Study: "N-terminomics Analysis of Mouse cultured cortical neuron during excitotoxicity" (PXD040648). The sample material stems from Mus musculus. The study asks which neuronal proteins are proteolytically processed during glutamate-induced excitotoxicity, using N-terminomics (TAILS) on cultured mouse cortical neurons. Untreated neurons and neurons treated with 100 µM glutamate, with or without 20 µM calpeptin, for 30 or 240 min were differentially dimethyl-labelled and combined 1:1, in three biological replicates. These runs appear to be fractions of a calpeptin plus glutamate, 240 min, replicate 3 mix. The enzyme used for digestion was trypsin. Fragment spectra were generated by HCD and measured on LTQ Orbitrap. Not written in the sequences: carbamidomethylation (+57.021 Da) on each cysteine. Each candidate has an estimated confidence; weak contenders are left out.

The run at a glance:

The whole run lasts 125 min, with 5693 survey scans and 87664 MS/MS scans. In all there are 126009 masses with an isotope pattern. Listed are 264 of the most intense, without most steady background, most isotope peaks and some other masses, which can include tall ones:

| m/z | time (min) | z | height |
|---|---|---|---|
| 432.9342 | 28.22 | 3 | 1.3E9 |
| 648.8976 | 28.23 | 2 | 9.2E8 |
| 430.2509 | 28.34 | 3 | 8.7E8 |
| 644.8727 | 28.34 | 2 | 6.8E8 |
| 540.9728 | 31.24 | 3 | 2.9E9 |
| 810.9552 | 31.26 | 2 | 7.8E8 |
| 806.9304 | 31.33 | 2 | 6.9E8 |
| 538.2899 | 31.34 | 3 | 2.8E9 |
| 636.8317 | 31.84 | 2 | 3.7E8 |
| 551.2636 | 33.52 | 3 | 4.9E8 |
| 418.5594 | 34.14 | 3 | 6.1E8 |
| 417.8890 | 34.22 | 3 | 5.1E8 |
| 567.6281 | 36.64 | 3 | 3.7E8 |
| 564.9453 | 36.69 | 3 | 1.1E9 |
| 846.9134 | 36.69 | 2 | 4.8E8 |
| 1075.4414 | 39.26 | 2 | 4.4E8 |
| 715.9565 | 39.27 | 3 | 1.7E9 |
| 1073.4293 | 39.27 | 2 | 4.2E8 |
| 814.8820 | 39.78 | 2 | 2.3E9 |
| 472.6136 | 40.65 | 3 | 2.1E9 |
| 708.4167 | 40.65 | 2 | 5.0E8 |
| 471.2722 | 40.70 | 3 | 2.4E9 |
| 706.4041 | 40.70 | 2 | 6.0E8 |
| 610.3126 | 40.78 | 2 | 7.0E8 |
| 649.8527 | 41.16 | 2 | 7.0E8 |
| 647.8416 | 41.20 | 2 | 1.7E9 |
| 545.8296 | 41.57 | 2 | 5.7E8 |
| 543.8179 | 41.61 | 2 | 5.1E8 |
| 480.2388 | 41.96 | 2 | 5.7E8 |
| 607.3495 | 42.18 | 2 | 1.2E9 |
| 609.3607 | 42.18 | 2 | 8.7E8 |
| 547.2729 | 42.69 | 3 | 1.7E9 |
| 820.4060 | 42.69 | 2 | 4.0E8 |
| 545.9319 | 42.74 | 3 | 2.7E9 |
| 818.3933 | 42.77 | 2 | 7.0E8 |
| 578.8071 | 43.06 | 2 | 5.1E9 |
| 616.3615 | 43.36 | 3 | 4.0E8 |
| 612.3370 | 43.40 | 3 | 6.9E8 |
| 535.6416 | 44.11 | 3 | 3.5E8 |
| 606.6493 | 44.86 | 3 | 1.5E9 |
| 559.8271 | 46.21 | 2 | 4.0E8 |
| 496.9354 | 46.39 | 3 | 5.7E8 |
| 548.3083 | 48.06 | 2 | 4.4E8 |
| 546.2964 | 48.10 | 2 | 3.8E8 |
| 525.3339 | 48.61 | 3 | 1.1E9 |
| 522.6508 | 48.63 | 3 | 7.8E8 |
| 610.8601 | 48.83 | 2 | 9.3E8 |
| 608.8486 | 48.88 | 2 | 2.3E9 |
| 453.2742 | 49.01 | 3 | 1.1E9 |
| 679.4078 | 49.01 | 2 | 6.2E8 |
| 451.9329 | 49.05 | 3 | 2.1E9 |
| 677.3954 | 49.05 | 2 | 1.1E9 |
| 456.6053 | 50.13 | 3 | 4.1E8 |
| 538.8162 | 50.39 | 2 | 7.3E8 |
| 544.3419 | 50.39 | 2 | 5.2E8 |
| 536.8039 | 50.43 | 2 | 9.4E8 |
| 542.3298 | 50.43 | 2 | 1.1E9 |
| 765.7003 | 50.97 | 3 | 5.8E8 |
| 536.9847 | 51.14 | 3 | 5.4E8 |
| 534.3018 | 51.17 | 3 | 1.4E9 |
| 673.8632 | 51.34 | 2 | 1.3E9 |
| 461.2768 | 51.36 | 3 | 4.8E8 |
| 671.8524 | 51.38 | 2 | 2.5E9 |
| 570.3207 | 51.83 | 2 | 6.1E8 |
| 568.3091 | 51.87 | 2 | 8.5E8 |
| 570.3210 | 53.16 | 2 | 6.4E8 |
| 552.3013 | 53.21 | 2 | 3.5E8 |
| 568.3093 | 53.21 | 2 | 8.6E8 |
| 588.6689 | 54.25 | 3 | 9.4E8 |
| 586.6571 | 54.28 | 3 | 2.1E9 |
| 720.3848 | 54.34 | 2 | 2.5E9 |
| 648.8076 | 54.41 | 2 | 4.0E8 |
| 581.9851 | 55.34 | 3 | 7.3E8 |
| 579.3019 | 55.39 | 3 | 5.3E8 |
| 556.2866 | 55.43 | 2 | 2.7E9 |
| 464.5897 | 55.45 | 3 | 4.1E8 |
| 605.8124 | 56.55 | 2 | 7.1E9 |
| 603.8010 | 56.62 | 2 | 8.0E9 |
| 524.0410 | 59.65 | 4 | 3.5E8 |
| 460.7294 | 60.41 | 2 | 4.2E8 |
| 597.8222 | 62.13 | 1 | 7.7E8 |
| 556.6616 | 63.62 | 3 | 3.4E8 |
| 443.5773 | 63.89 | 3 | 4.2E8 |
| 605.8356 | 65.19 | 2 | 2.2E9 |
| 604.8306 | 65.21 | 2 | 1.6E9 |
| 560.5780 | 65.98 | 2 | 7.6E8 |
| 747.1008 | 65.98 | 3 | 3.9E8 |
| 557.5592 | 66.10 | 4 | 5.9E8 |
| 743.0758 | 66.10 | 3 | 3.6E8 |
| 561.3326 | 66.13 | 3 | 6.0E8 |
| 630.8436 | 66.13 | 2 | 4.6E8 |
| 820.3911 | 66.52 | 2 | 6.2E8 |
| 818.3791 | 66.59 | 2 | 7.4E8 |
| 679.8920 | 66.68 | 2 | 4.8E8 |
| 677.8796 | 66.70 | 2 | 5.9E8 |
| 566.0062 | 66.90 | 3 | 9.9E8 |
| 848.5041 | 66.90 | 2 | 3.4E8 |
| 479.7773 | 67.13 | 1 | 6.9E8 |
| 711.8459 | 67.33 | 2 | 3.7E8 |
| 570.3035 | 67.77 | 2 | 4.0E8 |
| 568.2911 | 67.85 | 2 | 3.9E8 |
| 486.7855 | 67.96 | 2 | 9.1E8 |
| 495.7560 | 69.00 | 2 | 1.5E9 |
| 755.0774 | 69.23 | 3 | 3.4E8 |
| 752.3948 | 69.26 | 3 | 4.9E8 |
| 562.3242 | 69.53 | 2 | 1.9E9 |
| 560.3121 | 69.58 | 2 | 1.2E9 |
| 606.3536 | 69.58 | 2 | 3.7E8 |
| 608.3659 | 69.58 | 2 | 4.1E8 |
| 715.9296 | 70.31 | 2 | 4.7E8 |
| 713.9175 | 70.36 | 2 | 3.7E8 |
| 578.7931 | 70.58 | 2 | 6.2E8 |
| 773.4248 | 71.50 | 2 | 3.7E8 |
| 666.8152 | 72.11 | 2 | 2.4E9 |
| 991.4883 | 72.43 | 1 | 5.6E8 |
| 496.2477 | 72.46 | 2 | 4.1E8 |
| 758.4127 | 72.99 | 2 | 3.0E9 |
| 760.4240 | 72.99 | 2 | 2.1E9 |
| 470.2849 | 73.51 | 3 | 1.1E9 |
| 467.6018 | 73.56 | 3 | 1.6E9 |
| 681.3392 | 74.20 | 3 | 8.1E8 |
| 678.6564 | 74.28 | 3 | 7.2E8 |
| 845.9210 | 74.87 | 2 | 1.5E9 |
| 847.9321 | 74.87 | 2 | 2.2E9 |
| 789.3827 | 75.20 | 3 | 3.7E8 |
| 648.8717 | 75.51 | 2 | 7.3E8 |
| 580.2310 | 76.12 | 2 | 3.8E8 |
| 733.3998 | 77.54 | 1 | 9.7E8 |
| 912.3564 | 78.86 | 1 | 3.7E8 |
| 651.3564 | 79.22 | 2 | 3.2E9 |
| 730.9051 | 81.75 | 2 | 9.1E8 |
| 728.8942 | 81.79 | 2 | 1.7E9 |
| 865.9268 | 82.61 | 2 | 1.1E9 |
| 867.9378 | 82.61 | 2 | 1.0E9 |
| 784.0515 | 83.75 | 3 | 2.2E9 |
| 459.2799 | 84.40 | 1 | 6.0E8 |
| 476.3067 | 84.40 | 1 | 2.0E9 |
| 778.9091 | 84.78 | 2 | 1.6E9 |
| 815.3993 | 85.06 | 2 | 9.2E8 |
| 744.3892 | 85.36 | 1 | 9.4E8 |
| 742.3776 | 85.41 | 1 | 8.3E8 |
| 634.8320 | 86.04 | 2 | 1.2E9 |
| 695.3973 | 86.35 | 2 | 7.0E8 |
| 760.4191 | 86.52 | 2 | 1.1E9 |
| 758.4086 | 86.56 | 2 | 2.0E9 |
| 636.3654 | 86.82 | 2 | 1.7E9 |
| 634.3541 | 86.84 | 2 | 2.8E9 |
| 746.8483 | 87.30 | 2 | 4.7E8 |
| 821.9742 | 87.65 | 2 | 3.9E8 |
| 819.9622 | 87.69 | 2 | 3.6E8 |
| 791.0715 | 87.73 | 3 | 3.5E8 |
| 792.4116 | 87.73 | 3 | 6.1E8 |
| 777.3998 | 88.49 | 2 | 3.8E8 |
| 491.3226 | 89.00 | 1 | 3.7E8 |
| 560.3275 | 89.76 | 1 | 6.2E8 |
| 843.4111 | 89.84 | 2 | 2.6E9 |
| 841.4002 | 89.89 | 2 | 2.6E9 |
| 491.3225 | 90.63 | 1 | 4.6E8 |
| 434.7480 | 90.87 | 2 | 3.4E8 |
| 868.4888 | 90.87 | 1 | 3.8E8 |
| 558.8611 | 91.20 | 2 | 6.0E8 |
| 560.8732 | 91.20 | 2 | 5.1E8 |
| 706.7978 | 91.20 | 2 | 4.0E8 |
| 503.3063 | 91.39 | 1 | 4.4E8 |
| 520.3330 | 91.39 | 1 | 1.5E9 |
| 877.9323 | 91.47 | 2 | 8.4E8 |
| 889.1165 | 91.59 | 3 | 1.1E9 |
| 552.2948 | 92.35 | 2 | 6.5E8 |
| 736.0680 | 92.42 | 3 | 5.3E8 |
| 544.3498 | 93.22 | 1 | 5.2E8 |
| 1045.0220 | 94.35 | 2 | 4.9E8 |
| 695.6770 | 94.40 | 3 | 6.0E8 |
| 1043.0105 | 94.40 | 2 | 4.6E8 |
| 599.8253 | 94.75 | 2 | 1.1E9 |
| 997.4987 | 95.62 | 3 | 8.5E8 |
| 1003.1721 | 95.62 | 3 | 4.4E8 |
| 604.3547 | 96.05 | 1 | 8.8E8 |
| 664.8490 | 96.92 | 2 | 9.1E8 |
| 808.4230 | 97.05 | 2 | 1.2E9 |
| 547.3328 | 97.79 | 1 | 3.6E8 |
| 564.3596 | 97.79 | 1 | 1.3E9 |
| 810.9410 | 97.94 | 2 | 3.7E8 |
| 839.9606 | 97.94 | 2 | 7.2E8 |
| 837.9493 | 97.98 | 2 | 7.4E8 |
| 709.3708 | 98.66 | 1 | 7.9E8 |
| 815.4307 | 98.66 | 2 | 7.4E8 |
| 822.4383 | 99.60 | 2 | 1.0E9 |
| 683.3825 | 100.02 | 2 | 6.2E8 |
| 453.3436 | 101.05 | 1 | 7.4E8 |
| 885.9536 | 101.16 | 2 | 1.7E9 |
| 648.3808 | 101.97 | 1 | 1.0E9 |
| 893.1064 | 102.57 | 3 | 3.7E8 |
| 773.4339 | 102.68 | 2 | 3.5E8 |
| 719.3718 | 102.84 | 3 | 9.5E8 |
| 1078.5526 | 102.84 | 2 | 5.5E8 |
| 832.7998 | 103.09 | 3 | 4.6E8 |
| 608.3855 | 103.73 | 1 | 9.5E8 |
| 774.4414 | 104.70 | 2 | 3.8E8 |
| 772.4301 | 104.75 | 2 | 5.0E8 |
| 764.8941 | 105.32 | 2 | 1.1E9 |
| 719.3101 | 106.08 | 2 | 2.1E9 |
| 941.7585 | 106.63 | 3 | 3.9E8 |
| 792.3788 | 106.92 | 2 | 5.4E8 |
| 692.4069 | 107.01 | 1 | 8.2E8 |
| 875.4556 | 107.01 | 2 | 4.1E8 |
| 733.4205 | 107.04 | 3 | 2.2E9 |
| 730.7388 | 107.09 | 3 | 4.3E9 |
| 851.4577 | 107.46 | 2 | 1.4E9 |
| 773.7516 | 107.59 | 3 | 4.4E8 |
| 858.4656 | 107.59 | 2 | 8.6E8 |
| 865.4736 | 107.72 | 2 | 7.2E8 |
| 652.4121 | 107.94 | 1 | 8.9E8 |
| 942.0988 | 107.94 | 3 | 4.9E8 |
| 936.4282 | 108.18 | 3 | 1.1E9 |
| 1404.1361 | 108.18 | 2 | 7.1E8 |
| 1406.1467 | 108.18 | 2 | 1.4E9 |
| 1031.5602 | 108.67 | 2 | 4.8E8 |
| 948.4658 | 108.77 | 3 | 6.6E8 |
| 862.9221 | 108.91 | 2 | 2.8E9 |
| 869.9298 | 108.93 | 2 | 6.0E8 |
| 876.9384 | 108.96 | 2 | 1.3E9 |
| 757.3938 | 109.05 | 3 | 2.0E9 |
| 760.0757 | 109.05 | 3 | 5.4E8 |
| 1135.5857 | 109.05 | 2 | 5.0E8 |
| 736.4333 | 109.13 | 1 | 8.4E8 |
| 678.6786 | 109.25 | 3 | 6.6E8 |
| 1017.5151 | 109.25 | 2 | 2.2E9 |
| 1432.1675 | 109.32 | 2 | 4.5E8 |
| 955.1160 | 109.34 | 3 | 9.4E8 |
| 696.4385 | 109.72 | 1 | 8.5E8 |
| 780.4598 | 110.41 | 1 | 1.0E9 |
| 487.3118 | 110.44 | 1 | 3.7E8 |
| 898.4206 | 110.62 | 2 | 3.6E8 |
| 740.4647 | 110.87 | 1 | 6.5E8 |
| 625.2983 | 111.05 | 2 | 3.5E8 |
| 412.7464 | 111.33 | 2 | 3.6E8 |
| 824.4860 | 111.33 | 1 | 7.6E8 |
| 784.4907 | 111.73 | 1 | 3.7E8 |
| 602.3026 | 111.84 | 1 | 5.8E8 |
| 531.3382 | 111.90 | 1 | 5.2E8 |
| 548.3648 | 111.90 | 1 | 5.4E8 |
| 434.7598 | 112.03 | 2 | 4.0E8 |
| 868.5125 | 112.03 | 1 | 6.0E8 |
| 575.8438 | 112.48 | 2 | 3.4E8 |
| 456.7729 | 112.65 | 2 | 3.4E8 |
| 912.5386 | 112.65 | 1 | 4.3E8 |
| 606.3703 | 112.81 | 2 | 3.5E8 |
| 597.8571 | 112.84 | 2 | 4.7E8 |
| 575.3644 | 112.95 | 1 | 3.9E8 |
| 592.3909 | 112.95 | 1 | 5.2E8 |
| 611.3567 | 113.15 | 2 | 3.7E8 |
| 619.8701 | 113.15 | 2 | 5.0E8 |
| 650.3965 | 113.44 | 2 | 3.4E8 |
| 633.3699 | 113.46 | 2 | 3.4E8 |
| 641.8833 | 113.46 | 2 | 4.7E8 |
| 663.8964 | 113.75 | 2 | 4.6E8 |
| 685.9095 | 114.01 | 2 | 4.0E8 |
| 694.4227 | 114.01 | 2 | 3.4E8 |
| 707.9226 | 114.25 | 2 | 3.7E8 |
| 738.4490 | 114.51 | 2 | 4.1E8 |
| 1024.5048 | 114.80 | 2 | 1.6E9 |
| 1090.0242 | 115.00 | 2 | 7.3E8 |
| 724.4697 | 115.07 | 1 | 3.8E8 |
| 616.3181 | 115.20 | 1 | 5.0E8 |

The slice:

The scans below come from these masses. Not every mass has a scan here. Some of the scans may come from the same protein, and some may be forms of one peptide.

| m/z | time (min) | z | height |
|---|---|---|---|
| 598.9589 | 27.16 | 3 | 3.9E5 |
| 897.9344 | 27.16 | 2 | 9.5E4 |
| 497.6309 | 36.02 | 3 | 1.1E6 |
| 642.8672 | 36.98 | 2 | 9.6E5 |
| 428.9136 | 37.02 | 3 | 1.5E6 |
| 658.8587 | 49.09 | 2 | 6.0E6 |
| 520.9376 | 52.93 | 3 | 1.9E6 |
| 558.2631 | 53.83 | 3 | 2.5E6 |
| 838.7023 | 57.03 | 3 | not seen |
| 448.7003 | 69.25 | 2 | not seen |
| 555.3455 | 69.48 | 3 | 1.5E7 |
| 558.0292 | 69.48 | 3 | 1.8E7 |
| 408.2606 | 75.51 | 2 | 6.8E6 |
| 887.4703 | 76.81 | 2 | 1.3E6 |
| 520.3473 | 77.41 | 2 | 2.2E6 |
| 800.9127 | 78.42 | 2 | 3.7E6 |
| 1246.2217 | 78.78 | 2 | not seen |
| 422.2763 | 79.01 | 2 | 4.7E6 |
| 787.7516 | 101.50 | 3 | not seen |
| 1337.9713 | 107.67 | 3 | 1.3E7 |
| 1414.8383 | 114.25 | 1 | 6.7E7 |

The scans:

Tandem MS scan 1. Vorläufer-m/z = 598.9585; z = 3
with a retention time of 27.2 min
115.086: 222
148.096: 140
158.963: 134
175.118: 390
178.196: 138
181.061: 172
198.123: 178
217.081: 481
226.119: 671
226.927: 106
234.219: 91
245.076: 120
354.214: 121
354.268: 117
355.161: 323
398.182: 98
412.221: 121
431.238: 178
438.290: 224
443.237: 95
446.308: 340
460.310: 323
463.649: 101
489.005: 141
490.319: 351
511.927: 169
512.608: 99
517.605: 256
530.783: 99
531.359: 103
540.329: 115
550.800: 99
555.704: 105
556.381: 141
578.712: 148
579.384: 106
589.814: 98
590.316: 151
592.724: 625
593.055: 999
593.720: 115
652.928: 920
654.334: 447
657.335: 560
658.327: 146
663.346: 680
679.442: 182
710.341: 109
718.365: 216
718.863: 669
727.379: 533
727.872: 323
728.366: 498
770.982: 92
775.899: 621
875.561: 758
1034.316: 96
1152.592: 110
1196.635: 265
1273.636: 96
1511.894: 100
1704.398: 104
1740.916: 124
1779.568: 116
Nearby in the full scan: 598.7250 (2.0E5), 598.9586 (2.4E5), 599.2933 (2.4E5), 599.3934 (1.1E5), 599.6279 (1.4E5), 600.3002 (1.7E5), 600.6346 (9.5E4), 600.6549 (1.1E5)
Peak assignments: [(175.118, "y1 +R"), (431.238, "y3 +QQ"), (657.335, "y5 +PE"), (728.366, "y6 +A"), (1196.635, "y10"), (663.346, "y11^2 +E"), (727.379, "y12^2 +Q"), (775.899, "y13^2 +P"), (517.605, "y13^3"), (245.076, "b2 +DE"), (589.814, "y10-H2O^2"), (590.316, "y10-NH3^2"), (654.334, "y11-H2O^2"), (718.365, "y12-H2O^2"), (718.863, "y12-NH3^2"), (217.081, "a2"), (355.161, "int(EPQ)")]
Proposed peptide: DEPQEPTNK[+28.0313]APEQQR
Confidence in the match: probable, 85%

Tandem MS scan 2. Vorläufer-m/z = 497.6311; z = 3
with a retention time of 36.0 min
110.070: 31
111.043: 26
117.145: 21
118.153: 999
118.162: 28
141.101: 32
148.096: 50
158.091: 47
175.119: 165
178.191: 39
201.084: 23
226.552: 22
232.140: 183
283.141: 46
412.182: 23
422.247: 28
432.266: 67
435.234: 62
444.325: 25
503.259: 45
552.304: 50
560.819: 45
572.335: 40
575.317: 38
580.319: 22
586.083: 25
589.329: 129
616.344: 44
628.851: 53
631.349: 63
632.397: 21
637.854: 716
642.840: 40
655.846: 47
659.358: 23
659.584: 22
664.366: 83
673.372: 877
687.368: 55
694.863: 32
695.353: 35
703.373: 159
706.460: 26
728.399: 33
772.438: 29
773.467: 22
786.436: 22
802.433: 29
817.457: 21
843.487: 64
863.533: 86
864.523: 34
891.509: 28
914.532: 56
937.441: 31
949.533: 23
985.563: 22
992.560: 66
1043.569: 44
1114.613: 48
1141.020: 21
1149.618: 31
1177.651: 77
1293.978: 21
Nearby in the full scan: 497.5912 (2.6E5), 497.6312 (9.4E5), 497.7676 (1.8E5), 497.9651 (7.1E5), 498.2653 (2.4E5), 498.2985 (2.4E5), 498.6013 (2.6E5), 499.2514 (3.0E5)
Peak assignments: [(175.119, "y1 +R"), (232.140, "y2 +G"), (503.259, "y5 +AAE"), (616.344, "y6 +L"), (703.373, "y7 +S"), (863.533, "y8 +K[+32.0564]"), (432.266, "y8^2"), (992.560, "y9 +E"), (560.819, "y10^2 +Q"), (1177.651, "y11 +G"), (589.329, "y11^2"), (637.854, "y12^2 +P"), (673.372, "y13^2 +A"), (158.091, "y1-NH3"), (552.304, "y10-NH3^2"), (580.319, "y11-H2O^2"), (628.851, "y12-H2O^2"), (664.366, "y13-H2O^2"), (118.153, "a1"), (283.141, "int(PGQ)"), (412.182, "int(PGQE)"), (572.335, "int(PGQEK[+32.0564])")]
Proposed peptide: [+32.0564]-LAPGQEK[+32.0564]SLAAEGR
Confidence in the match: probable, 90%

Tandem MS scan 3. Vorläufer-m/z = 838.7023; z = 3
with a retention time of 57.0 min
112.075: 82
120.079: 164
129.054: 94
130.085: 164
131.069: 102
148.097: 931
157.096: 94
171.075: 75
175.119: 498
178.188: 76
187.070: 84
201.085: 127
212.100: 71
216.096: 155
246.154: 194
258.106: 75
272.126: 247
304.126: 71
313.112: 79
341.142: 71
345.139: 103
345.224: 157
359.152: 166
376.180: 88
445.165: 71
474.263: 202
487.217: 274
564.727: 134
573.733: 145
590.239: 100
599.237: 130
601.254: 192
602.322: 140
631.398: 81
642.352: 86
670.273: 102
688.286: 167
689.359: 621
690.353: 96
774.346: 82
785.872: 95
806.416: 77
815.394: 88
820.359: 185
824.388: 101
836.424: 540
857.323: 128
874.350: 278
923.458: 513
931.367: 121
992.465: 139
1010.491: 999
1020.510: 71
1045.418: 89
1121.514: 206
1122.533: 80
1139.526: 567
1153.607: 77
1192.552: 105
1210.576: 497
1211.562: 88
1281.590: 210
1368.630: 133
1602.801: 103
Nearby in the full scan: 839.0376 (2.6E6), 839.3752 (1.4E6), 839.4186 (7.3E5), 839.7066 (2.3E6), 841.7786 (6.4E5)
Peak assignments: no assignments
Proposed peptide: not identified

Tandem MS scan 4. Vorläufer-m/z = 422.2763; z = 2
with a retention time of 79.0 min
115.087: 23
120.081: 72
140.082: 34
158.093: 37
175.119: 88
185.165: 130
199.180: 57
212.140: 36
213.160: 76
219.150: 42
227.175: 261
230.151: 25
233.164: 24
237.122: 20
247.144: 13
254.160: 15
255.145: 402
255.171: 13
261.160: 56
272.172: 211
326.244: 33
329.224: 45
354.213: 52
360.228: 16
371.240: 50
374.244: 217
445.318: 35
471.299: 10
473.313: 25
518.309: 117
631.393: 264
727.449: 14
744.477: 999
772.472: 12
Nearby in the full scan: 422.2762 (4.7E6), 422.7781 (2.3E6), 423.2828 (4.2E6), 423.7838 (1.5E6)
Peak assignments: [(175.119, "y1 +R"), (272.172, "y2 +P"), (371.240, "y3 +V"), (518.309, "y4 +F"), (631.393, "y5 +L"), (744.477, "y6 +L"), (213.160, "b2 +[+28.0313]-AL"), (326.244, "b3 +L"), (473.313, "b4 +F"), (158.093, "y1-NH3"), (254.160, "y2-H2O"), (255.145, "y2-NH3"), (354.213, "y3-NH3"), (727.449, "y6-NH3"), (185.165, "a2"), (445.318, "a4"), (199.180, "int(LL-CO)"), (219.150, "int(FV-CO)"), (227.175, "int(LL)"), (233.164, "int(LF-CO)"), (247.144, "int(FV)"), (261.160, "int(LF)"), (360.228, "int(LFV)"), (374.244, "int(LLF)"), (120.081, "immonium F")]
Proposed peptide: [+28.0313]-ALLFVPR
Confidence in the match: probable, 90%

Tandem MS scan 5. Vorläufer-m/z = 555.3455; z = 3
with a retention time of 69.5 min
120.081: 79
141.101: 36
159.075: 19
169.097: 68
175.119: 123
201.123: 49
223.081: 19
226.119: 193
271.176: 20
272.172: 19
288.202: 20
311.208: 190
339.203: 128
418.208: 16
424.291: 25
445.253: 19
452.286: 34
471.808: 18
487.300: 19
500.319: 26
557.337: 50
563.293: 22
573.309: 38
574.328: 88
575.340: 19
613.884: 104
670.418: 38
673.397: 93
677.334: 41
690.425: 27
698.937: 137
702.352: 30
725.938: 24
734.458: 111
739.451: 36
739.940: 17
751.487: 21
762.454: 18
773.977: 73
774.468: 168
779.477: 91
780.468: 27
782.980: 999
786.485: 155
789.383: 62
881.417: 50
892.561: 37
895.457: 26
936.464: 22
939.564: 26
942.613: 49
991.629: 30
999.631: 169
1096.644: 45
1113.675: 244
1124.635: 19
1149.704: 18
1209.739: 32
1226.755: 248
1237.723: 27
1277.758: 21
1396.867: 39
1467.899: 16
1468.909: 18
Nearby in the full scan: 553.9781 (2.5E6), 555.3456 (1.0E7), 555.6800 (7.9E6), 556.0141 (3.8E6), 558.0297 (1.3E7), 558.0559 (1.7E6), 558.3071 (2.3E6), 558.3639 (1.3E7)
Peak assignments: [(175.119, "y1 +R"), (288.202, "y2 +I"), (487.300, "y4 +AQ"), (574.328, "y5 +S"), (673.397, "y6 +V"), (786.485, "y7 +L"), (942.613, "y8 +K[+28.0313]"), (471.808, "y8^2"), (999.631, "y9 +G"), (500.319, "y9^2"), (1113.675, "y10 +N"), (557.337, "y10^2"), (1226.755, "y11 +L"), (613.884, "y11^2"), (670.418, "y12^2 +I"), (1396.867, "y13 +G"), (698.937, "y13^2"), (1467.899, "y14 +A"), (734.458, "y14^2"), (782.980, "y15^2 +P"), (991.629, "b10"), (271.176, "y2-NH3"), (1096.644, "y10-NH3"), (1209.739, "y11-NH3"), (690.425, "y13-NH3^2"), (725.938, "y14-NH3^2"), (773.977, "y15-H2O^2"), (774.468, "y15-NH3^2"), (141.101, "int(PA-CO)"), (159.075, "int(SA)"), (169.097, "int(PA)"), (226.119, "int(PAG)"), (339.203, "int(PAGI)"), (452.286, "int(PAGIL)"), (1468.909, "y14 isotope")]
Proposed peptide: [+28.0313]-APAGILNGK[+28.0313]LVSAQIR
Confidence in the match: probable, 90%

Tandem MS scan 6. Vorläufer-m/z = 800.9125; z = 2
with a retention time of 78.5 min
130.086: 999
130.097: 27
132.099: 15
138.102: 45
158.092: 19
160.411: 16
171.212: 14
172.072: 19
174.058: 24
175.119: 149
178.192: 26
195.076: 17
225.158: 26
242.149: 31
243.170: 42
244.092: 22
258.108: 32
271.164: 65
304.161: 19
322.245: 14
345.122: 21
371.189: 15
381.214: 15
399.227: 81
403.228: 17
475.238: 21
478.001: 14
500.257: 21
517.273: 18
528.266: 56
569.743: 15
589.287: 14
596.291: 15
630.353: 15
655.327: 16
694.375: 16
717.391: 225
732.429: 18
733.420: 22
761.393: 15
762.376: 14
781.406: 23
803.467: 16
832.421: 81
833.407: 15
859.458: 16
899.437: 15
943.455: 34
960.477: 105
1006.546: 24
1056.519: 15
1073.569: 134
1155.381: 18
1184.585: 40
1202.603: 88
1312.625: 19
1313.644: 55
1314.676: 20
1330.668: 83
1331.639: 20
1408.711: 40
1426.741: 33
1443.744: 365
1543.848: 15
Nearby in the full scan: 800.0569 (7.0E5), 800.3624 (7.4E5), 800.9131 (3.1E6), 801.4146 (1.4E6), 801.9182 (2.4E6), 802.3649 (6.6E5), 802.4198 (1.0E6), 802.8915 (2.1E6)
Peak assignments: [(175.119, "y1 +R"), (304.161, "y2 +E"), (403.228, "y3 +V"), (517.273, "y4 +N"), (630.353, "y5 +L"), (717.391, "y6 +S"), (832.421, "y7 +D"), (960.477, "y8 +Q"), (1073.569, "y9 +L"), (1202.603, "y10 +E"), (1330.668, "y11 +Q"), (1443.744, "y12 +L"), (271.164, "b2 +[+28.0313]-EL"), (399.227, "b3 +Q"), (528.266, "b4 +E"), (158.092, "y1-NH3"), (943.455, "y8-NH3"), (1056.519, "y9-NH3"), (1184.585, "y10-H2O"), (1312.625, "y11-H2O"), (1313.644, "y11-NH3"), (1426.741, "y12-NH3"), (381.214, "b3-H2O"), (1408.711, "b12-H2O"), (130.086, "a1"), (243.170, "a2"), (242.149, "int(LQ)"), (244.092, "int(QD)"), (258.108, "int(QE)")]
Proposed peptide: [+28.0313]-ELQELQDSLNVER
Confidence in the match: probable, 90%

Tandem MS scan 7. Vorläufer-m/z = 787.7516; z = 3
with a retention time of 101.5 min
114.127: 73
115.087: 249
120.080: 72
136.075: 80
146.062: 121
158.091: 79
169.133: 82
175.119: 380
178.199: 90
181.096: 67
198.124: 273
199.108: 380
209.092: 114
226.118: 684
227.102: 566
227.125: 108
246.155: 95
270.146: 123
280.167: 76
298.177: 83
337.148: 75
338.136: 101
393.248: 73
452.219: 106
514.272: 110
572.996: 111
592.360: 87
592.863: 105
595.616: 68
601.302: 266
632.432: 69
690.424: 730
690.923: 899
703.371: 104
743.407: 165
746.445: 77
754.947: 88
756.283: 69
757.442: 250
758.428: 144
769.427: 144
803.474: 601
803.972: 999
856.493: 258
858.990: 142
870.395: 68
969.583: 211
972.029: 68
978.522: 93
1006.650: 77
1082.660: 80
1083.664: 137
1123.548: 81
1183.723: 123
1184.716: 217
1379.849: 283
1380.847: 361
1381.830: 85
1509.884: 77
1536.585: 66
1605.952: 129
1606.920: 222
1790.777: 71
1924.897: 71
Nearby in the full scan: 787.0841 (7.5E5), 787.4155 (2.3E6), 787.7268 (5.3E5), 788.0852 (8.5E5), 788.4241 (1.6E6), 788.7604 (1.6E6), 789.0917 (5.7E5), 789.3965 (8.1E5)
Peak assignments: [(175.119, "y1 +R"), (514.272, "y4 +PNQ"), (601.302, "y5 +S"), (757.442, "y6 +K[+28.0313]"), (856.493, "y7 +V"), (969.583, "y8 +L"), (1082.660, "y9 +L"), (1183.723, "y10 +T"), (592.360, "y10^2"), (1379.849, "y12 +PV"), (690.424, "y12^2"), (754.947, "y13^2 +E"), (1605.952, "y14 +P"), (803.474, "y14^2"), (158.091, "y1-NH3"), (858.990, "y15-NH3^2"), (972.029, "y17-NH3^2"), (280.167, "int(PVT-H2O)"), (298.177, "int(PVT)"), (592.863, "y10^2 isotope"), (690.923, "y12^2 isotope"), (803.972, "y14^2 isotope"), (1380.847, "y12 isotope")]
Proposed peptide: [+28.0313]-M[+15.9949]EPEPQPEPVTLLVK[+28.0313]SPNQR
Confidence in the match: probable, 90%

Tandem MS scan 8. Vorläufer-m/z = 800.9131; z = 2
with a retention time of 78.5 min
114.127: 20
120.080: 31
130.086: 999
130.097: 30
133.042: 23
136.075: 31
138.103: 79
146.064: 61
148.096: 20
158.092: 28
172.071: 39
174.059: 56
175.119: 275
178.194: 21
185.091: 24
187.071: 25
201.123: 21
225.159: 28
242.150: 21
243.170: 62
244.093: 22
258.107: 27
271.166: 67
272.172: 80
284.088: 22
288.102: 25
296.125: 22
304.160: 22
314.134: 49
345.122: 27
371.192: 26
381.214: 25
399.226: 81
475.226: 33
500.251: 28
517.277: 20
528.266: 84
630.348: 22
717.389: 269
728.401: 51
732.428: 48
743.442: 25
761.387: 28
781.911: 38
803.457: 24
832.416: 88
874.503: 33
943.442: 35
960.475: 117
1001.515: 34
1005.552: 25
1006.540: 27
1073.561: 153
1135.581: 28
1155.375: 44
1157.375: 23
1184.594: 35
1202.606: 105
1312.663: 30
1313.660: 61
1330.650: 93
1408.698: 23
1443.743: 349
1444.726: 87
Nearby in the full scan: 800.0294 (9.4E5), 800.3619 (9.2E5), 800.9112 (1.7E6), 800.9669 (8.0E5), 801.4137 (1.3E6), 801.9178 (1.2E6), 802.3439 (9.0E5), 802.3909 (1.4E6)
The same precursor as scan 6 and at about the same time. Shared peaks include scan 6's y4, y6, y7, y8, y9, y10, y11 and y12.
Peak assignments: [(175.119, "y1 +R"), (304.160, "y2 +E"), (517.277, "y4 +NV"), (717.389, "y6 +SL"), (832.416, "y7 +D"), (960.475, "y8 +Q"), (1073.561, "y9 +L"), (1202.606, "y10 +E"), (1330.650, "y11 +Q"), (1443.743, "y12 +L"), (271.166, "b2 +[+28.0313]-EL"), (399.226, "b3 +Q"), (528.266, "b4 +E"), (158.092, "y1-NH3"), (500.251, "y4-NH3"), (943.442, "y8-NH3"), (1184.594, "y10-H2O"), (1312.663, "y11-H2O"), (381.214, "b3-H2O"), (1408.698, "b12-H2O"), (130.086, "a1"), (243.170, "a2"), (201.123, "int(SL)"), (242.150, "int(LQ)"), (244.093, "int(QD)"), (258.107, "int(QE)"), (371.192, "int(LQE)")]
Proposed peptide: [+28.0313]-ELQELQDSLNVER
Confidence in the match: probable, 90%

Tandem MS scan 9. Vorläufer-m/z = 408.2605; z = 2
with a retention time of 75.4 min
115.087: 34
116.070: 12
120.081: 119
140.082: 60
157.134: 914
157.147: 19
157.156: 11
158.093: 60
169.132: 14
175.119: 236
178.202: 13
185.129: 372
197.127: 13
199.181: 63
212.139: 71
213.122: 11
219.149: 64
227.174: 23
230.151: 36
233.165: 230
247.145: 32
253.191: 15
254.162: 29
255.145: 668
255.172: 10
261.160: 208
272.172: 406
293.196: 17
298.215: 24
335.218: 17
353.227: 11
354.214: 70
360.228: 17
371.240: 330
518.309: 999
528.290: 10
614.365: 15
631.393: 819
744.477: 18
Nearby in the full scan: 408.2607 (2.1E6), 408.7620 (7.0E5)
Relative to scan 4, the neutral mass is about 28.03 Da lighter. The peaks in common include that scan's y1, y2, y3, y4, y5 and y6. Moved by the same mass: that scan's b2 to 185.129, b3 to 298.215.
Peak assignments: [(175.119, "y1 +R"), (272.172, "y2 +P"), (371.240, "y3 +V"), (518.309, "y4 +F"), (631.393, "y5 +L"), (744.477, "y6 +L"), (185.129, "b2 +AL"), (298.215, "b3 +L"), (158.093, "y1-NH3"), (254.162, "y2-H2O"), (255.145, "y2-NH3"), (353.227, "y3-H2O"), (354.214, "y3-NH3"), (614.365, "y5-NH3"), (157.134, "a2"), (169.132, "int(VP-CO)"), (197.127, "int(VP)"), (199.181, "int(LL-CO)"), (219.149, "int(FV-CO)"), (227.174, "int(LL)"), (233.165, "int(LF-CO)"), (247.145, "int(FV)"), (261.160, "int(LF)"), (360.228, "int(LFV)"), (120.081, "immonium F")]
Proposed peptide: ALLFVPR
Confidence in the match: confident, 99%

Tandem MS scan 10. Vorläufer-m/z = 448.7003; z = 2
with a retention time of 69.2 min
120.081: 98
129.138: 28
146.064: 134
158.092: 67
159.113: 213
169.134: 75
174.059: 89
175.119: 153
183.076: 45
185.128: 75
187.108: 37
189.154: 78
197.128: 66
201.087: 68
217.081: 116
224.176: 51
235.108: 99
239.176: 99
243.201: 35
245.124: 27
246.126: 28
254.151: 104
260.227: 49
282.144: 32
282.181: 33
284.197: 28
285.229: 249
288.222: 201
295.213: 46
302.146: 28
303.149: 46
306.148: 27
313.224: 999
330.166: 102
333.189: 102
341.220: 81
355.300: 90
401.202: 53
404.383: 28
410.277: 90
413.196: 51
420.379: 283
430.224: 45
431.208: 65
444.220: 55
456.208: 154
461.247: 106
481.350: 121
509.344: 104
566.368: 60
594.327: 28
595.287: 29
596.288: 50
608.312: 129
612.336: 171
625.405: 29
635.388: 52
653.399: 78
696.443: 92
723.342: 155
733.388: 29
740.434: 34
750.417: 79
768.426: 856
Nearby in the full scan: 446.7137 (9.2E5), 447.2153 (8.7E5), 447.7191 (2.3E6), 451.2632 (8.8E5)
Peak assignments: [(175.119, "y1 +R"), (333.189, "y3 +SA"), (461.247, "y4 +Q"), (608.312, "y5 +F"), (723.342, "y6 +D"), (174.059, "b1 +[+42.0106]-M"), (158.092, "y1-NH3"), (444.220, "y4-NH3"), (146.064, "a1"), (120.081, "immonium F")]
Proposed peptide: [+42.0106]-MDFQSAR
Confidence in the match: confident, 99%

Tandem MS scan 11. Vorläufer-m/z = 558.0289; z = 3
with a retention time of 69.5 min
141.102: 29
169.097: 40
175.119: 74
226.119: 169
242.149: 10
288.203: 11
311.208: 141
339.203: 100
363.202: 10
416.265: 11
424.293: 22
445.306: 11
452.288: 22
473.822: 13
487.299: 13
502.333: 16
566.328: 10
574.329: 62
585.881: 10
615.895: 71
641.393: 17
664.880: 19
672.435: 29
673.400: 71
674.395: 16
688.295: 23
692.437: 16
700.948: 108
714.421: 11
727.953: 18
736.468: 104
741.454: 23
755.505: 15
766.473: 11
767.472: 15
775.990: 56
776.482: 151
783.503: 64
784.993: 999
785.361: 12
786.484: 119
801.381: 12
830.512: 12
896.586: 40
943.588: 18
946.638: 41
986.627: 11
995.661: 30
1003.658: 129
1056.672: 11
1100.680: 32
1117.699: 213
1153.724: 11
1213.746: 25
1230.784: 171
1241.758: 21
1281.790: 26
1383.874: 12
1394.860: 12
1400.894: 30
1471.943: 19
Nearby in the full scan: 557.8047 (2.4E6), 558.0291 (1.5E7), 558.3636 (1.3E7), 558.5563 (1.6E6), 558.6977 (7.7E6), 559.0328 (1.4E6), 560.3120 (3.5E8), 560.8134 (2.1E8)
Relative to scan 5, the neutral mass is about 8.05 Da heavier. Recurring here: scan 5's y1, y2, y4, y5, y6 and y7.
Peak assignments: [(175.119, "y1 +R"), (288.203, "y2 +I"), (416.265, "y3 +Q"), (487.299, "y4 +A"), (574.329, "y5 +S"), (673.400, "y6 +V"), (786.484, "y7 +L"), (946.638, "y8 +K[+32.0564]"), (473.822, "y8^2"), (1003.658, "y9 +G"), (502.333, "y9^2"), (1117.699, "y10 +N"), (1230.784, "y11 +L"), (615.895, "y11^2"), (672.435, "y12^2 +I"), (1400.894, "y13 +G"), (700.948, "y13^2"), (736.468, "y14^2 +A"), (784.993, "y15^2 +P"), (986.627, "y9-NH3"), (1100.680, "y10-NH3"), (1383.874, "y13-NH3"), (692.437, "y13-NH3^2"), (727.953, "y14-NH3^2"), (775.990, "y15-H2O^2"), (776.482, "y15-NH3^2"), (141.102, "int(PA-CO)"), (169.097, "int(PA)"), (226.119, "int(PAG)"), (242.149, "int(QI)"), (339.203, "int(PAGI)"), (445.306, "int(LNGK[+32.0564])"), (452.288, "int(PAGIL)"), (566.328, "int(PAGILN)")]
Proposed peptide: [+32.0564]-APAGILNGK[+32.0564]LVSAQIR
Confidence in the match: probable, 90%

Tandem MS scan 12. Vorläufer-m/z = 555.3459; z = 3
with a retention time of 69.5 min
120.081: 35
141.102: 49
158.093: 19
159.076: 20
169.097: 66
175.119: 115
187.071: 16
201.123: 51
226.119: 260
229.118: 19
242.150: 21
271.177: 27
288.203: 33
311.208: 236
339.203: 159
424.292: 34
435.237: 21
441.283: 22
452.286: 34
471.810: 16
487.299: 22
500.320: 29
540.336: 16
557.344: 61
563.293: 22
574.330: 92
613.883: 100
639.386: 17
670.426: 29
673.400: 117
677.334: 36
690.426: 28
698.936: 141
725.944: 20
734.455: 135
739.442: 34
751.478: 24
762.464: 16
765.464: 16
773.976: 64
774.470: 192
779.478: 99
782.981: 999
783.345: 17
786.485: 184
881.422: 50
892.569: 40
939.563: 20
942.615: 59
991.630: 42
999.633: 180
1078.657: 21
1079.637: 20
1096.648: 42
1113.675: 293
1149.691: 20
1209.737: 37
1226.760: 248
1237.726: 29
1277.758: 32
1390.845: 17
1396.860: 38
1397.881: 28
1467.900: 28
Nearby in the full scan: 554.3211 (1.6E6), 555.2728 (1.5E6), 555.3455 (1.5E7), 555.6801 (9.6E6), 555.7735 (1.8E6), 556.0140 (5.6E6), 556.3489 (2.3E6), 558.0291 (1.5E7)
The same precursor as scan 5 and at about the same time. Recurring here: that scan's y11, y11^2, y12^2, y13, y13^2, y14, y14^2 and y15^2.
Peak assignments: [(175.119, "y1 +R"), (288.203, "y2 +I"), (487.299, "y4 +AQ"), (574.330, "y5 +S"), (673.400, "y6 +V"), (786.485, "y7 +L"), (942.615, "y8 +K[+28.0313]"), (471.810, "y8^2"), (999.633, "y9 +G"), (500.320, "y9^2"), (1113.675, "y10 +N"), (557.344, "y10^2"), (1226.760, "y11 +L"), (613.883, "y11^2"), (670.426, "y12^2 +I"), (1396.860, "y13 +G"), (698.936, "y13^2"), (1467.900, "y14 +A"), (734.455, "y14^2"), (782.981, "y15^2 +P"), (991.630, "b10"), (158.093, "y1-NH3"), (271.177, "y2-NH3"), (1096.648, "y10-NH3"), (1209.737, "y11-NH3"), (690.426, "y13-NH3^2"), (725.944, "y14-NH3^2"), (773.976, "y15-H2O^2"), (774.470, "y15-NH3^2"), (141.102, "int(PA-CO)"), (159.076, "int(SA)"), (169.097, "int(PA)"), (226.119, "int(PAG)"), (242.150, "int(QI)"), (339.203, "int(PAGI)"), (441.283, "int(LNGK[+28.0313])"), (452.286, "int(PAGIL)")]
Proposed peptide: [+28.0313]-APAGILNGK[+28.0313]LVSAQIR
Confidence in the match: probable, 90%

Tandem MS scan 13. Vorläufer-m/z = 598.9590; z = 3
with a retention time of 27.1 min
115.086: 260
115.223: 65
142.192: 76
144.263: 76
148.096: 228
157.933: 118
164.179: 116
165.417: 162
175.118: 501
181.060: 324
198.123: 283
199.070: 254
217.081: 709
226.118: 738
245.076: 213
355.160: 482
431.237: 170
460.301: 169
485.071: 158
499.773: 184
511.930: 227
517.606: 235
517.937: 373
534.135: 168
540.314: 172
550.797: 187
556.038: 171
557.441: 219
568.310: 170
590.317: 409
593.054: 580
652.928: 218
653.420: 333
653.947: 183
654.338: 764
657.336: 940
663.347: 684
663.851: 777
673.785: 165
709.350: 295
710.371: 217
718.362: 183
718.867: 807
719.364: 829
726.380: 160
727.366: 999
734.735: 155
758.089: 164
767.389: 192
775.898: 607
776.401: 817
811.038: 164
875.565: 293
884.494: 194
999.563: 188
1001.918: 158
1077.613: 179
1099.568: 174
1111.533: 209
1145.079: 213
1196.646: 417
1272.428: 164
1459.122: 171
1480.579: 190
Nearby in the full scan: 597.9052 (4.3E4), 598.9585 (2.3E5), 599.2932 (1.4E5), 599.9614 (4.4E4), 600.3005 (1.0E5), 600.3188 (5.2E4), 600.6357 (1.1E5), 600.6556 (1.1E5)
The same precursor as scan 1 and at about the same time. Recurring here: that scan's y1, y3, y5, y10, y11^2, y12^2, y13^2 and y13^3.
Peak assignments: [(175.118, "y1 +R"), (431.237, "y3 +QQ"), (657.336, "y5 +PE"), (884.494, "y7 +K[+28.0313]A"), (499.773, "y8^2 +N"), (1099.568, "y9 +T"), (1196.646, "y10 +P"), (663.347, "y11^2 +E"), (727.366, "y12^2 +Q"), (775.898, "y13^2 +P"), (517.606, "y13^3"), (245.076, "b2 +DE"), (710.371, "y6-H2O"), (590.317, "y10-NH3^2"), (654.338, "y11-H2O^2"), (718.362, "y12-H2O^2"), (718.867, "y12-NH3^2"), (767.389, "y13-NH3^2"), (217.081, "a2"), (198.123, "int(PQ-CO)"), (226.118, "int(PQ)"), (355.160, "int(EPQ)"), (540.314, "int(PTNK[+28.0313]A)"), (517.937, "y13^3 isotope"), (663.851, "y11^2 isotope"), (719.364, "y12-NH3^2 isotope"), (776.401, "y13^2 isotope")]
Proposed peptide: DEPQEPTNK[+28.0313]APEQQR
Confidence in the match: probable, 90%

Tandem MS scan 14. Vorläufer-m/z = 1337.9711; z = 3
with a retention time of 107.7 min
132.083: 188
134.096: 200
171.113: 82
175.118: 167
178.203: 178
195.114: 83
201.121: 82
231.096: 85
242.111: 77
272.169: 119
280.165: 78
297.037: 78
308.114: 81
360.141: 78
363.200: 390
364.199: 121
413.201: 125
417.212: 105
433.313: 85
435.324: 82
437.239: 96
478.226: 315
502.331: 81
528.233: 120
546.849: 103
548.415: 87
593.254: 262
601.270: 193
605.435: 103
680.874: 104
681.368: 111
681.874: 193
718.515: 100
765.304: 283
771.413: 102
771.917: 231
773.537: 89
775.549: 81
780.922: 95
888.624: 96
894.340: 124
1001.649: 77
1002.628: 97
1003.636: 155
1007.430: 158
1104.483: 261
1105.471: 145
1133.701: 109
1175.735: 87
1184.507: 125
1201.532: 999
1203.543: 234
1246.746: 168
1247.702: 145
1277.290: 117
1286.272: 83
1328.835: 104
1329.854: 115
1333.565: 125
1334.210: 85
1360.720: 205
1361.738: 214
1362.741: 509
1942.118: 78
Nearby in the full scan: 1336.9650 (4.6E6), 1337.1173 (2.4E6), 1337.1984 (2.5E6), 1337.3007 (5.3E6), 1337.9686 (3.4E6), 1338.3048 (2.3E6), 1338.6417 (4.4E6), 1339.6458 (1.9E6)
Peak assignments: [(175.118, "y1 +R"), (363.200, "y3 +TS"), (478.226, "y4 +D"), (593.254, "y5 +D"), (765.304, "y7 +GD"), (894.340, "y8 +E"), (1007.430, "y9 +L"), (1104.483, "y10 +P"), (1201.532, "y11 +P"), (601.270, "y11^2"), (1184.507, "y11-NH3"), (360.141, "int(TEE)"), (413.201, "int(DPTV)"), (437.239, "int(PPLE)"), (528.233, "int(PTVDD)")]
Proposed peptide: [+32.0564]-MIK[+32.0564]LGLGIDEDDPTVDDTSAAVTEEMPPLEGDDDTSR
Confidence in the match: possible, 40%

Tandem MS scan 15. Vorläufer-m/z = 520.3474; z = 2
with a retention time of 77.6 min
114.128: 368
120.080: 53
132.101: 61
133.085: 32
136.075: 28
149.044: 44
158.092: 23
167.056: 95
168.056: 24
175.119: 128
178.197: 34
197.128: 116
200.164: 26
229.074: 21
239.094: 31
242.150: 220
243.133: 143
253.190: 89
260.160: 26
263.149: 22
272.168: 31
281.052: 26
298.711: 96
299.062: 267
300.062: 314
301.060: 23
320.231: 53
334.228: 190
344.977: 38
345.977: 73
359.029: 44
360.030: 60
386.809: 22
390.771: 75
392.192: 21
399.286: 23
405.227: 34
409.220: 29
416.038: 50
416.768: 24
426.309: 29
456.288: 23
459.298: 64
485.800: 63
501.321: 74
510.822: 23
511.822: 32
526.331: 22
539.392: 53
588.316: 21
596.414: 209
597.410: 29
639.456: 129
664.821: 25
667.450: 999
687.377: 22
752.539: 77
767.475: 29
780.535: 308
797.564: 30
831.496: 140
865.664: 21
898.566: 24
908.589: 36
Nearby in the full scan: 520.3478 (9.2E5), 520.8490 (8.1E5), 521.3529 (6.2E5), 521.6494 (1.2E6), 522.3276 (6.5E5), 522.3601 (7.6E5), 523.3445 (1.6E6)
Peak assignments: [(132.101, "y1 +L"), (260.160, "y2 +Q"), (898.566, "y8"), (426.309, "b3 +[+28.0313]-LK[+28.0313]Q"), (539.392, "b4 +I"), (596.414, "b5 +G"), (298.711, "b5^2"), (667.450, "b6 +A"), (334.228, "b6^2"), (780.535, "b7 +L"), (390.771, "b7^2"), (908.589, "b8 +Q"), (242.150, "y2-H2O"), (243.133, "y2-NH3"), (114.128, "a1"), (639.456, "a6"), (752.539, "a7")]
Proposed peptide: [+28.0313]-LK[+28.0313]QIGALQL
Confidence in the match: probable, 90%

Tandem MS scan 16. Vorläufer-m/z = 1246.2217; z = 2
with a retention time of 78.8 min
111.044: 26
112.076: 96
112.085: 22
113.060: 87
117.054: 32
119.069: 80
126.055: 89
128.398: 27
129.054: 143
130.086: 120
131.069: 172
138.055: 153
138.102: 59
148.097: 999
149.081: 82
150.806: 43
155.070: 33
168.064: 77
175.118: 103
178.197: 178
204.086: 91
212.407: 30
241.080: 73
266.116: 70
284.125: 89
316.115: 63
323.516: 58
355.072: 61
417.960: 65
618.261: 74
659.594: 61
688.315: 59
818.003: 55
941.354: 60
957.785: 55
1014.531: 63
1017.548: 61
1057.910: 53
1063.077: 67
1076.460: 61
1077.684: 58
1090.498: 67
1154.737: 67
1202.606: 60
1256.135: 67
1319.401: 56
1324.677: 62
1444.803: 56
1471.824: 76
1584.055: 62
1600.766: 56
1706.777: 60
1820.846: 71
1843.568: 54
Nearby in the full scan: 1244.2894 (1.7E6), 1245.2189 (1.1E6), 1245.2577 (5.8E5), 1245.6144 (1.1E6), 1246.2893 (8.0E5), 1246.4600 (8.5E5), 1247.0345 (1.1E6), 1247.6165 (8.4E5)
Peak assignments: no assignments
Proposed peptide: no reliable match

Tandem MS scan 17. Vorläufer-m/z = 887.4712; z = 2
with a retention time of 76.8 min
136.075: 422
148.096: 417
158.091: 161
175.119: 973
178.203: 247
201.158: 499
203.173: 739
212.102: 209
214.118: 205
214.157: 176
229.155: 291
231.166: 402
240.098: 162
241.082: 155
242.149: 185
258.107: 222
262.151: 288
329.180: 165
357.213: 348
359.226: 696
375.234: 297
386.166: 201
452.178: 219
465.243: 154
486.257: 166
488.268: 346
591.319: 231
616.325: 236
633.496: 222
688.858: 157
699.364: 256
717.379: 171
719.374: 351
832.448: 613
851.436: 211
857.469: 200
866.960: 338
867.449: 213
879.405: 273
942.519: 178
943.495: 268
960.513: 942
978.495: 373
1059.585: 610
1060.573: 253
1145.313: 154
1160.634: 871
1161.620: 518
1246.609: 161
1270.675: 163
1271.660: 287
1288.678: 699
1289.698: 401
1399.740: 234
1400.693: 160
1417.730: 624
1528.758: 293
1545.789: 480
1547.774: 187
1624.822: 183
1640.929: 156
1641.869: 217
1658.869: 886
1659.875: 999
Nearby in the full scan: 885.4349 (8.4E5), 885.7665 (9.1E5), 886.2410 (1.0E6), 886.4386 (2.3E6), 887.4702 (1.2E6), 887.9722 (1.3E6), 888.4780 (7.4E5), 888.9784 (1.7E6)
Peak assignments: [(175.119, "y1 +R"), (262.151, "y2 +S"), (375.234, "y3 +L"), (591.319, "y5 +SE"), (719.374, "y6 +Q"), (832.448, "y7 +L"), (960.513, "y8 +Q"), (1059.585, "y9 +V"), (1160.634, "y10 +T"), (1288.678, "y11 +Q"), (1417.730, "y12 +E"), (1545.789, "y13 +Q"), (1658.869, "y14 +L"), (229.155, "b2 +[+28.0313]-SL"), (357.213, "b3 +Q"), (486.257, "b4 +E"), (1270.675, "b11"), (158.091, "y1-NH3"), (942.519, "y8-H2O"), (943.495, "y8-NH3"), (1271.660, "y11-NH3"), (1399.740, "y12-H2O"), (1400.693, "y12-NH3"), (1528.758, "y13-NH3"), (1641.869, "y14-NH3"), (201.158, "a2"), (214.157, "int(LQ-CO)"), (240.098, "int(QE-H2O)"), (242.149, "int(LQ)"), (258.107, "int(QE)"), (329.180, "int(QTV)"), (386.166, "int(QEQ)"), (1659.875, "y14 isotope")]
Proposed peptide: [+28.0313]-SLQEQTVQLQSELSR
Confidence in the match: probable, 90%

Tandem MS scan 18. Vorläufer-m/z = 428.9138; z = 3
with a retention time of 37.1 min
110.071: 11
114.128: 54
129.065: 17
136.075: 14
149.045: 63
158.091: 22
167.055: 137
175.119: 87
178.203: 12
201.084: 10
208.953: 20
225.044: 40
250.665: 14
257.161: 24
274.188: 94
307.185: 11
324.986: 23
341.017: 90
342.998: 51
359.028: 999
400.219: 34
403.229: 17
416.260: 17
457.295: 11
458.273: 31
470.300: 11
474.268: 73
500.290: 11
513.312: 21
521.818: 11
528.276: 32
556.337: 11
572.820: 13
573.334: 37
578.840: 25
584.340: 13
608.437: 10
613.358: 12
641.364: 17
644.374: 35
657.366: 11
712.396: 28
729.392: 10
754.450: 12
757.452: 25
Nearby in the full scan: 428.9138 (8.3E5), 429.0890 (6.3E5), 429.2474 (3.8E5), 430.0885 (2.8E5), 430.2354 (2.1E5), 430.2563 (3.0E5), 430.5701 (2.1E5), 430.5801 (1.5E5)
Peak assignments: [(175.119, "y1 +R"), (274.188, "y2 +V"), (403.229, "y3 +E"), (474.268, "y4 +A"), (573.334, "y5 +V"), (644.374, "y6 +A"), (757.452, "y7 +L"), (457.295, "y8^2 +K[+28.0313]"), (521.818, "y9^2 +E"), (578.840, "y10^2 +N"), (129.065, "b2 +GA"), (528.276, "b5 +NEK[+28.0313]"), (641.364, "b6 +L"), (712.396, "b7 +A"), (158.091, "y1-NH3"), (257.161, "y2-NH3"), (513.312, "y9-NH3^2"), (400.219, "int(NEK[+28.0313])"), (470.300, "int(EK[+28.0313]LA)")]
Proposed peptide: GANEK[+28.0313]LAVAEVR
Confidence in the match: probable, 90%

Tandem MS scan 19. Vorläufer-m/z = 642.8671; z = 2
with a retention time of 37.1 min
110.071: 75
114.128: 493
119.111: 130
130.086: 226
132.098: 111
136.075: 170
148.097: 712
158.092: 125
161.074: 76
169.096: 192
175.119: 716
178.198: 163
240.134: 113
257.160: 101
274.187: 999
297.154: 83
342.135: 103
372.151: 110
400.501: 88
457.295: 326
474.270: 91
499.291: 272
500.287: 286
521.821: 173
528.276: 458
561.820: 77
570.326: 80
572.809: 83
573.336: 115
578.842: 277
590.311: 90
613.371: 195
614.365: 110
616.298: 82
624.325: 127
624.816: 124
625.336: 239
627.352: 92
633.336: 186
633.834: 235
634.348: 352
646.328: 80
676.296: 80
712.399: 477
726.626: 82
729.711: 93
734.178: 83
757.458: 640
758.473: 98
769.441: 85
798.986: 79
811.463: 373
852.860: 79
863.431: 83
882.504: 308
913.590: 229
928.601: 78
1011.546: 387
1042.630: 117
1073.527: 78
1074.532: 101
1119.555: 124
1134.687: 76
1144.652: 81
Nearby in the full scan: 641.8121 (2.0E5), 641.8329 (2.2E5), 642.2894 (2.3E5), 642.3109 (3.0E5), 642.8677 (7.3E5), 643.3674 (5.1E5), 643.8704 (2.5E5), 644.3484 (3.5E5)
The same neutral mass as scan 18, in a different charge state and at about the same time. Recurring here: scan 18's y1, y2, y4, y5, y7, y8^2, y9^2 and y10^2.
Peak assignments: [(175.119, "y1 +R"), (274.187, "y2 +V"), (474.270, "y4 +AE"), (573.336, "y5 +V"), (757.458, "y7 +LA"), (913.590, "y8 +K[+28.0313]"), (457.295, "y8^2"), (1042.630, "y9 +E"), (521.821, "y9^2"), (578.842, "y10^2 +N"), (614.365, "y11^2 +A"), (372.151, "b4"), (528.276, "b5 +K[+28.0313]"), (712.399, "b7 +LA"), (811.463, "b8 +V"), (882.504, "b9 +A"), (1011.546, "b10 +E"), (158.092, "y1-NH3"), (257.160, "y2-NH3"), (627.352, "y6-NH3"), (570.326, "y10-NH3^2"), (634.348, "precursor-NH3^2")]
Proposed peptide: GANEK[+28.0313]LAVAEVR
Confidence in the match: probable, 90%

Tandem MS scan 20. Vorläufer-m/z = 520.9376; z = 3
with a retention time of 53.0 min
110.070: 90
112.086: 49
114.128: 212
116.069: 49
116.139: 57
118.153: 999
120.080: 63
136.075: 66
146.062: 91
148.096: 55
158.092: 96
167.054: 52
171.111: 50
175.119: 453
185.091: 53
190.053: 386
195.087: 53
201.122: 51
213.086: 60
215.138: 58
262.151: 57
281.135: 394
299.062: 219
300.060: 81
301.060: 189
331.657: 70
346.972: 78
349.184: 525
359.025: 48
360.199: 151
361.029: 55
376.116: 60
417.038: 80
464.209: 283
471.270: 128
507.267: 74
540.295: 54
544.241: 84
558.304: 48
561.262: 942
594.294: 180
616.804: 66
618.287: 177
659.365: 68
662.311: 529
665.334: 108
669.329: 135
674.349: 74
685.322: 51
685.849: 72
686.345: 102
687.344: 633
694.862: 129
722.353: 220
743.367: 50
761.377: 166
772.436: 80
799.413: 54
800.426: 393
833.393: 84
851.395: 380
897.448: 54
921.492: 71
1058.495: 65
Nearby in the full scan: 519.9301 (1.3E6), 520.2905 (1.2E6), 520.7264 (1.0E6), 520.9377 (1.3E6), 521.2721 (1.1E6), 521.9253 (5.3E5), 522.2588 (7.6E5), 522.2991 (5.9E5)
Peak assignments: [(175.119, "y1 +R"), (262.151, "y2 +S"), (349.184, "y3 +S"), (464.209, "y4 +D"), (561.262, "y5 +P"), (281.135, "y5^2"), (662.311, "y6 +T"), (331.657, "y6^2"), (761.377, "y7 +V"), (471.270, "b4"), (558.304, "b5 +S"), (687.344, "b6 +E"), (800.426, "b7 +L"), (158.092, "y1-NH3"), (544.241, "y5-NH3"), (743.367, "y7-H2O"), (540.295, "b5-H2O"), (669.329, "b6-H2O"), (118.153, "a1"), (772.436, "a7"), (185.091, "int(PD-CO)"), (195.087, "int(HG)"), (201.122, "int(VT)"), (213.086, "int(PD)"), (110.070, "immonium H"), (112.086, "immonium R-NH3")]
Proposed peptide: [+32.0564]-IHGMSELVTPDSSR
Confidence in the match: probable, 90%

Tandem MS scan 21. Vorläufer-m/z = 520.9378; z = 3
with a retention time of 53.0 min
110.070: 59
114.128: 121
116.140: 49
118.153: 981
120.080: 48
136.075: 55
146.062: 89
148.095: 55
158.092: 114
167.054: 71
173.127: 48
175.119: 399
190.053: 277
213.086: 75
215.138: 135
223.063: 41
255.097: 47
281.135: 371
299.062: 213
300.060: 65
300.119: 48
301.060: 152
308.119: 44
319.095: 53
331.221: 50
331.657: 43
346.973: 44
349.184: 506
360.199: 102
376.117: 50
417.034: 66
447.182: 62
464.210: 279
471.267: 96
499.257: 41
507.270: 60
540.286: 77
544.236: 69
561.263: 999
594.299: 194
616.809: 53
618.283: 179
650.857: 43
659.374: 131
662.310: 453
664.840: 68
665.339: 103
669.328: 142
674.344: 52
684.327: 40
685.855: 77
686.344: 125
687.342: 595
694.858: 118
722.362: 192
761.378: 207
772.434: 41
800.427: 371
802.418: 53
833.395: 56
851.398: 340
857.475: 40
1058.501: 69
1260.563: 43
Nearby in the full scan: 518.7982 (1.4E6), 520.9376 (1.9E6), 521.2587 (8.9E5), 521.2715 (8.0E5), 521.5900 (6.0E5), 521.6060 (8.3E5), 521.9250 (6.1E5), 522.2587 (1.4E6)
The same precursor as scan 20 and at about the same time. Recurring here: scan 20's y1, y3, y4, y5, y5^2, y6, y6^2 and y7.
Peak assignments: [(175.119, "y1 +R"), (349.184, "y3 +SS"), (464.210, "y4 +D"), (561.263, "y5 +P"), (281.135, "y5^2"), (662.310, "y6 +T"), (331.657, "y6^2"), (761.378, "y7 +V"), (471.267, "b4"), (687.342, "b6 +SE"), (800.427, "b7 +L"), (158.092, "y1-NH3"), (447.182, "y4-NH3"), (544.236, "y5-NH3"), (540.286, "b5-H2O"), (669.328, "b6-H2O"), (118.153, "a1"), (772.434, "a7"), (213.086, "int(PD)"), (300.119, "int(PDS)"), (110.070, "immonium H")]
Proposed peptide: [+32.0564]-IHGMSELVTPDSSR
Confidence in the match: probable, 90%

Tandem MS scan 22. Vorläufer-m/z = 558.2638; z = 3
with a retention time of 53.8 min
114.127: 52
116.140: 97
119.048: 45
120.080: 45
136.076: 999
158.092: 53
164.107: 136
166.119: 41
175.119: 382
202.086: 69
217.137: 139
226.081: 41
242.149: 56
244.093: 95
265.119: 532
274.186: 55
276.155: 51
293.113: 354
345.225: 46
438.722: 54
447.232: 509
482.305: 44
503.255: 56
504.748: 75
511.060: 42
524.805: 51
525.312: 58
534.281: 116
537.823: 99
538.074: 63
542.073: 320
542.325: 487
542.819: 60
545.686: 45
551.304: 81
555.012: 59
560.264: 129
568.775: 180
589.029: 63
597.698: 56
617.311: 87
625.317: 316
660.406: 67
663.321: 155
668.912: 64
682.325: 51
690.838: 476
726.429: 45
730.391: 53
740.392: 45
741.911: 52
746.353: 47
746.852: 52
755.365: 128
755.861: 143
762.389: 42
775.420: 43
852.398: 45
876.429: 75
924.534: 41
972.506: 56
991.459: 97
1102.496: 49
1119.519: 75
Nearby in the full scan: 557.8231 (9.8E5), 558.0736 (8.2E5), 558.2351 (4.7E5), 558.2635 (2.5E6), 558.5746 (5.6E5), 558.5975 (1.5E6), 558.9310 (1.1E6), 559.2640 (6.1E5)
Peak assignments: [(175.119, "y1 +R"), (551.304, "y4 +GYR"), (276.155, "y4^2"), (447.232, "y7^2 +NVE"), (504.748, "y8^2 +D"), (568.775, "y9^2 +Q"), (625.317, "y10^2 +L"), (690.838, "y11^2 +M"), (755.365, "y12^2 +E"), (293.113, "b2 +YE"), (158.092, "y1-NH3"), (534.281, "y4-NH3"), (663.321, "y5-NH3"), (762.389, "y6-NH3"), (876.429, "y7-NH3"), (438.722, "y7-NH3^2"), (991.459, "y8-NH3"), (1119.519, "y9-NH3"), (560.264, "y9-NH3^2"), (682.325, "y11-NH3^2"), (746.353, "y12-H2O^2"), (746.852, "y12-NH3^2"), (265.119, "a2"), (242.149, "int(LQ)"), (244.093, "int(QD)"), (136.076, "immonium Y"), (755.861, "y12^2 isotope")]
Proposed peptide: YEMLQDNVEGYRR
Confidence in the match: confident, 99%

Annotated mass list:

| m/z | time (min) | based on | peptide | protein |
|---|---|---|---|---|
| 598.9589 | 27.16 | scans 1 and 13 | DEPQEPTNK[+28.0313]APEQQR | Tpr |
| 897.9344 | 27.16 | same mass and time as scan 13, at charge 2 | DEPQEPTNK[+28.0313]APEQQR | Tpr |
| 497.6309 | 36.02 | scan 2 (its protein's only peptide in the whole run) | [+32.0564]-LAPGQEK[+32.0564]SLAAEGR | Ehmt1 (rests on one peptide) |
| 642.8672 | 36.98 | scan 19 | GANEK[+28.0313]LAVAEVR | Tpr |
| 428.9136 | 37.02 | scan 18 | GANEK[+28.0313]LAVAEVR | Tpr |
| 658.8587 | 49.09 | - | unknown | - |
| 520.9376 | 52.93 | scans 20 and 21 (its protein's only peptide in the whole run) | [+32.0564]-IHGMSELVTPDSSR | Dmac2 (rests on one peptide) |
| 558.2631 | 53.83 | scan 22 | YEMLQDNVEGYRR | Tpr |
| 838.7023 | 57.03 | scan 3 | unknown | - |
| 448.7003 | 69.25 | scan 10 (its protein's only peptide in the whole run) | [+42.0106]-MDFQSAR | RIKEN cDNA 2700097O09 gene (Q6PGK3) (rests on one peptide) |
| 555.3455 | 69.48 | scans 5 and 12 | [+28.0313]-APAGILNGK[+28.0313]LVSAQIR | Mthfd1 |
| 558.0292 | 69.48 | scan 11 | [+32.0564]-APAGILNGK[+32.0564]LVSAQIR | Mthfd1 |
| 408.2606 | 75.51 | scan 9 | ALLFVPR | Hsp90aa1 |
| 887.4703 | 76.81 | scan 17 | [+28.0313]-SLQEQTVQLQSELSR | Tpr |
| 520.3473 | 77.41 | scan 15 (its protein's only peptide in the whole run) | [+28.0313]-LK[+28.0313]QIGALQL | Glrx (rests on one peptide) |
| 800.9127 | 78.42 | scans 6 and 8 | [+28.0313]-ELQELQDSLNVER | Tpr |
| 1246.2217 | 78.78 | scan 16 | unknown | - |
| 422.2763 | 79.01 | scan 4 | [+28.0313]-ALLFVPR | Hsp90aa1 |
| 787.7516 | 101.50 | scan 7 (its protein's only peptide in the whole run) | [+28.0313]-M[+15.9949]EPEPQPEPVTLLVK[+28.0313]SPNQR | Herpud1 (rests on one peptide) |
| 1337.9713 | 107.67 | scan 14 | [+32.0564]-MIK[+32.0564]LGLGIDEDDPTVDDTSAAVTEEMPPLEGDDDTSR (only a guess) | Hsp90aa1, if the peptide is right |
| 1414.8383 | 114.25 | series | probably an ethoxylated polymer, one of a series with steps of C2H4O | - |

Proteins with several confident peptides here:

- Scans 1, 6, 8, 13, 17, 18, 19 and 22: 5 peptides of Nucleoprotein TPR (Tpr, F6ZDS4). These scans cover residues 799-811, 843-854, 1308-1320, 1587-1601 and 1699-1713 of its 2431 residues.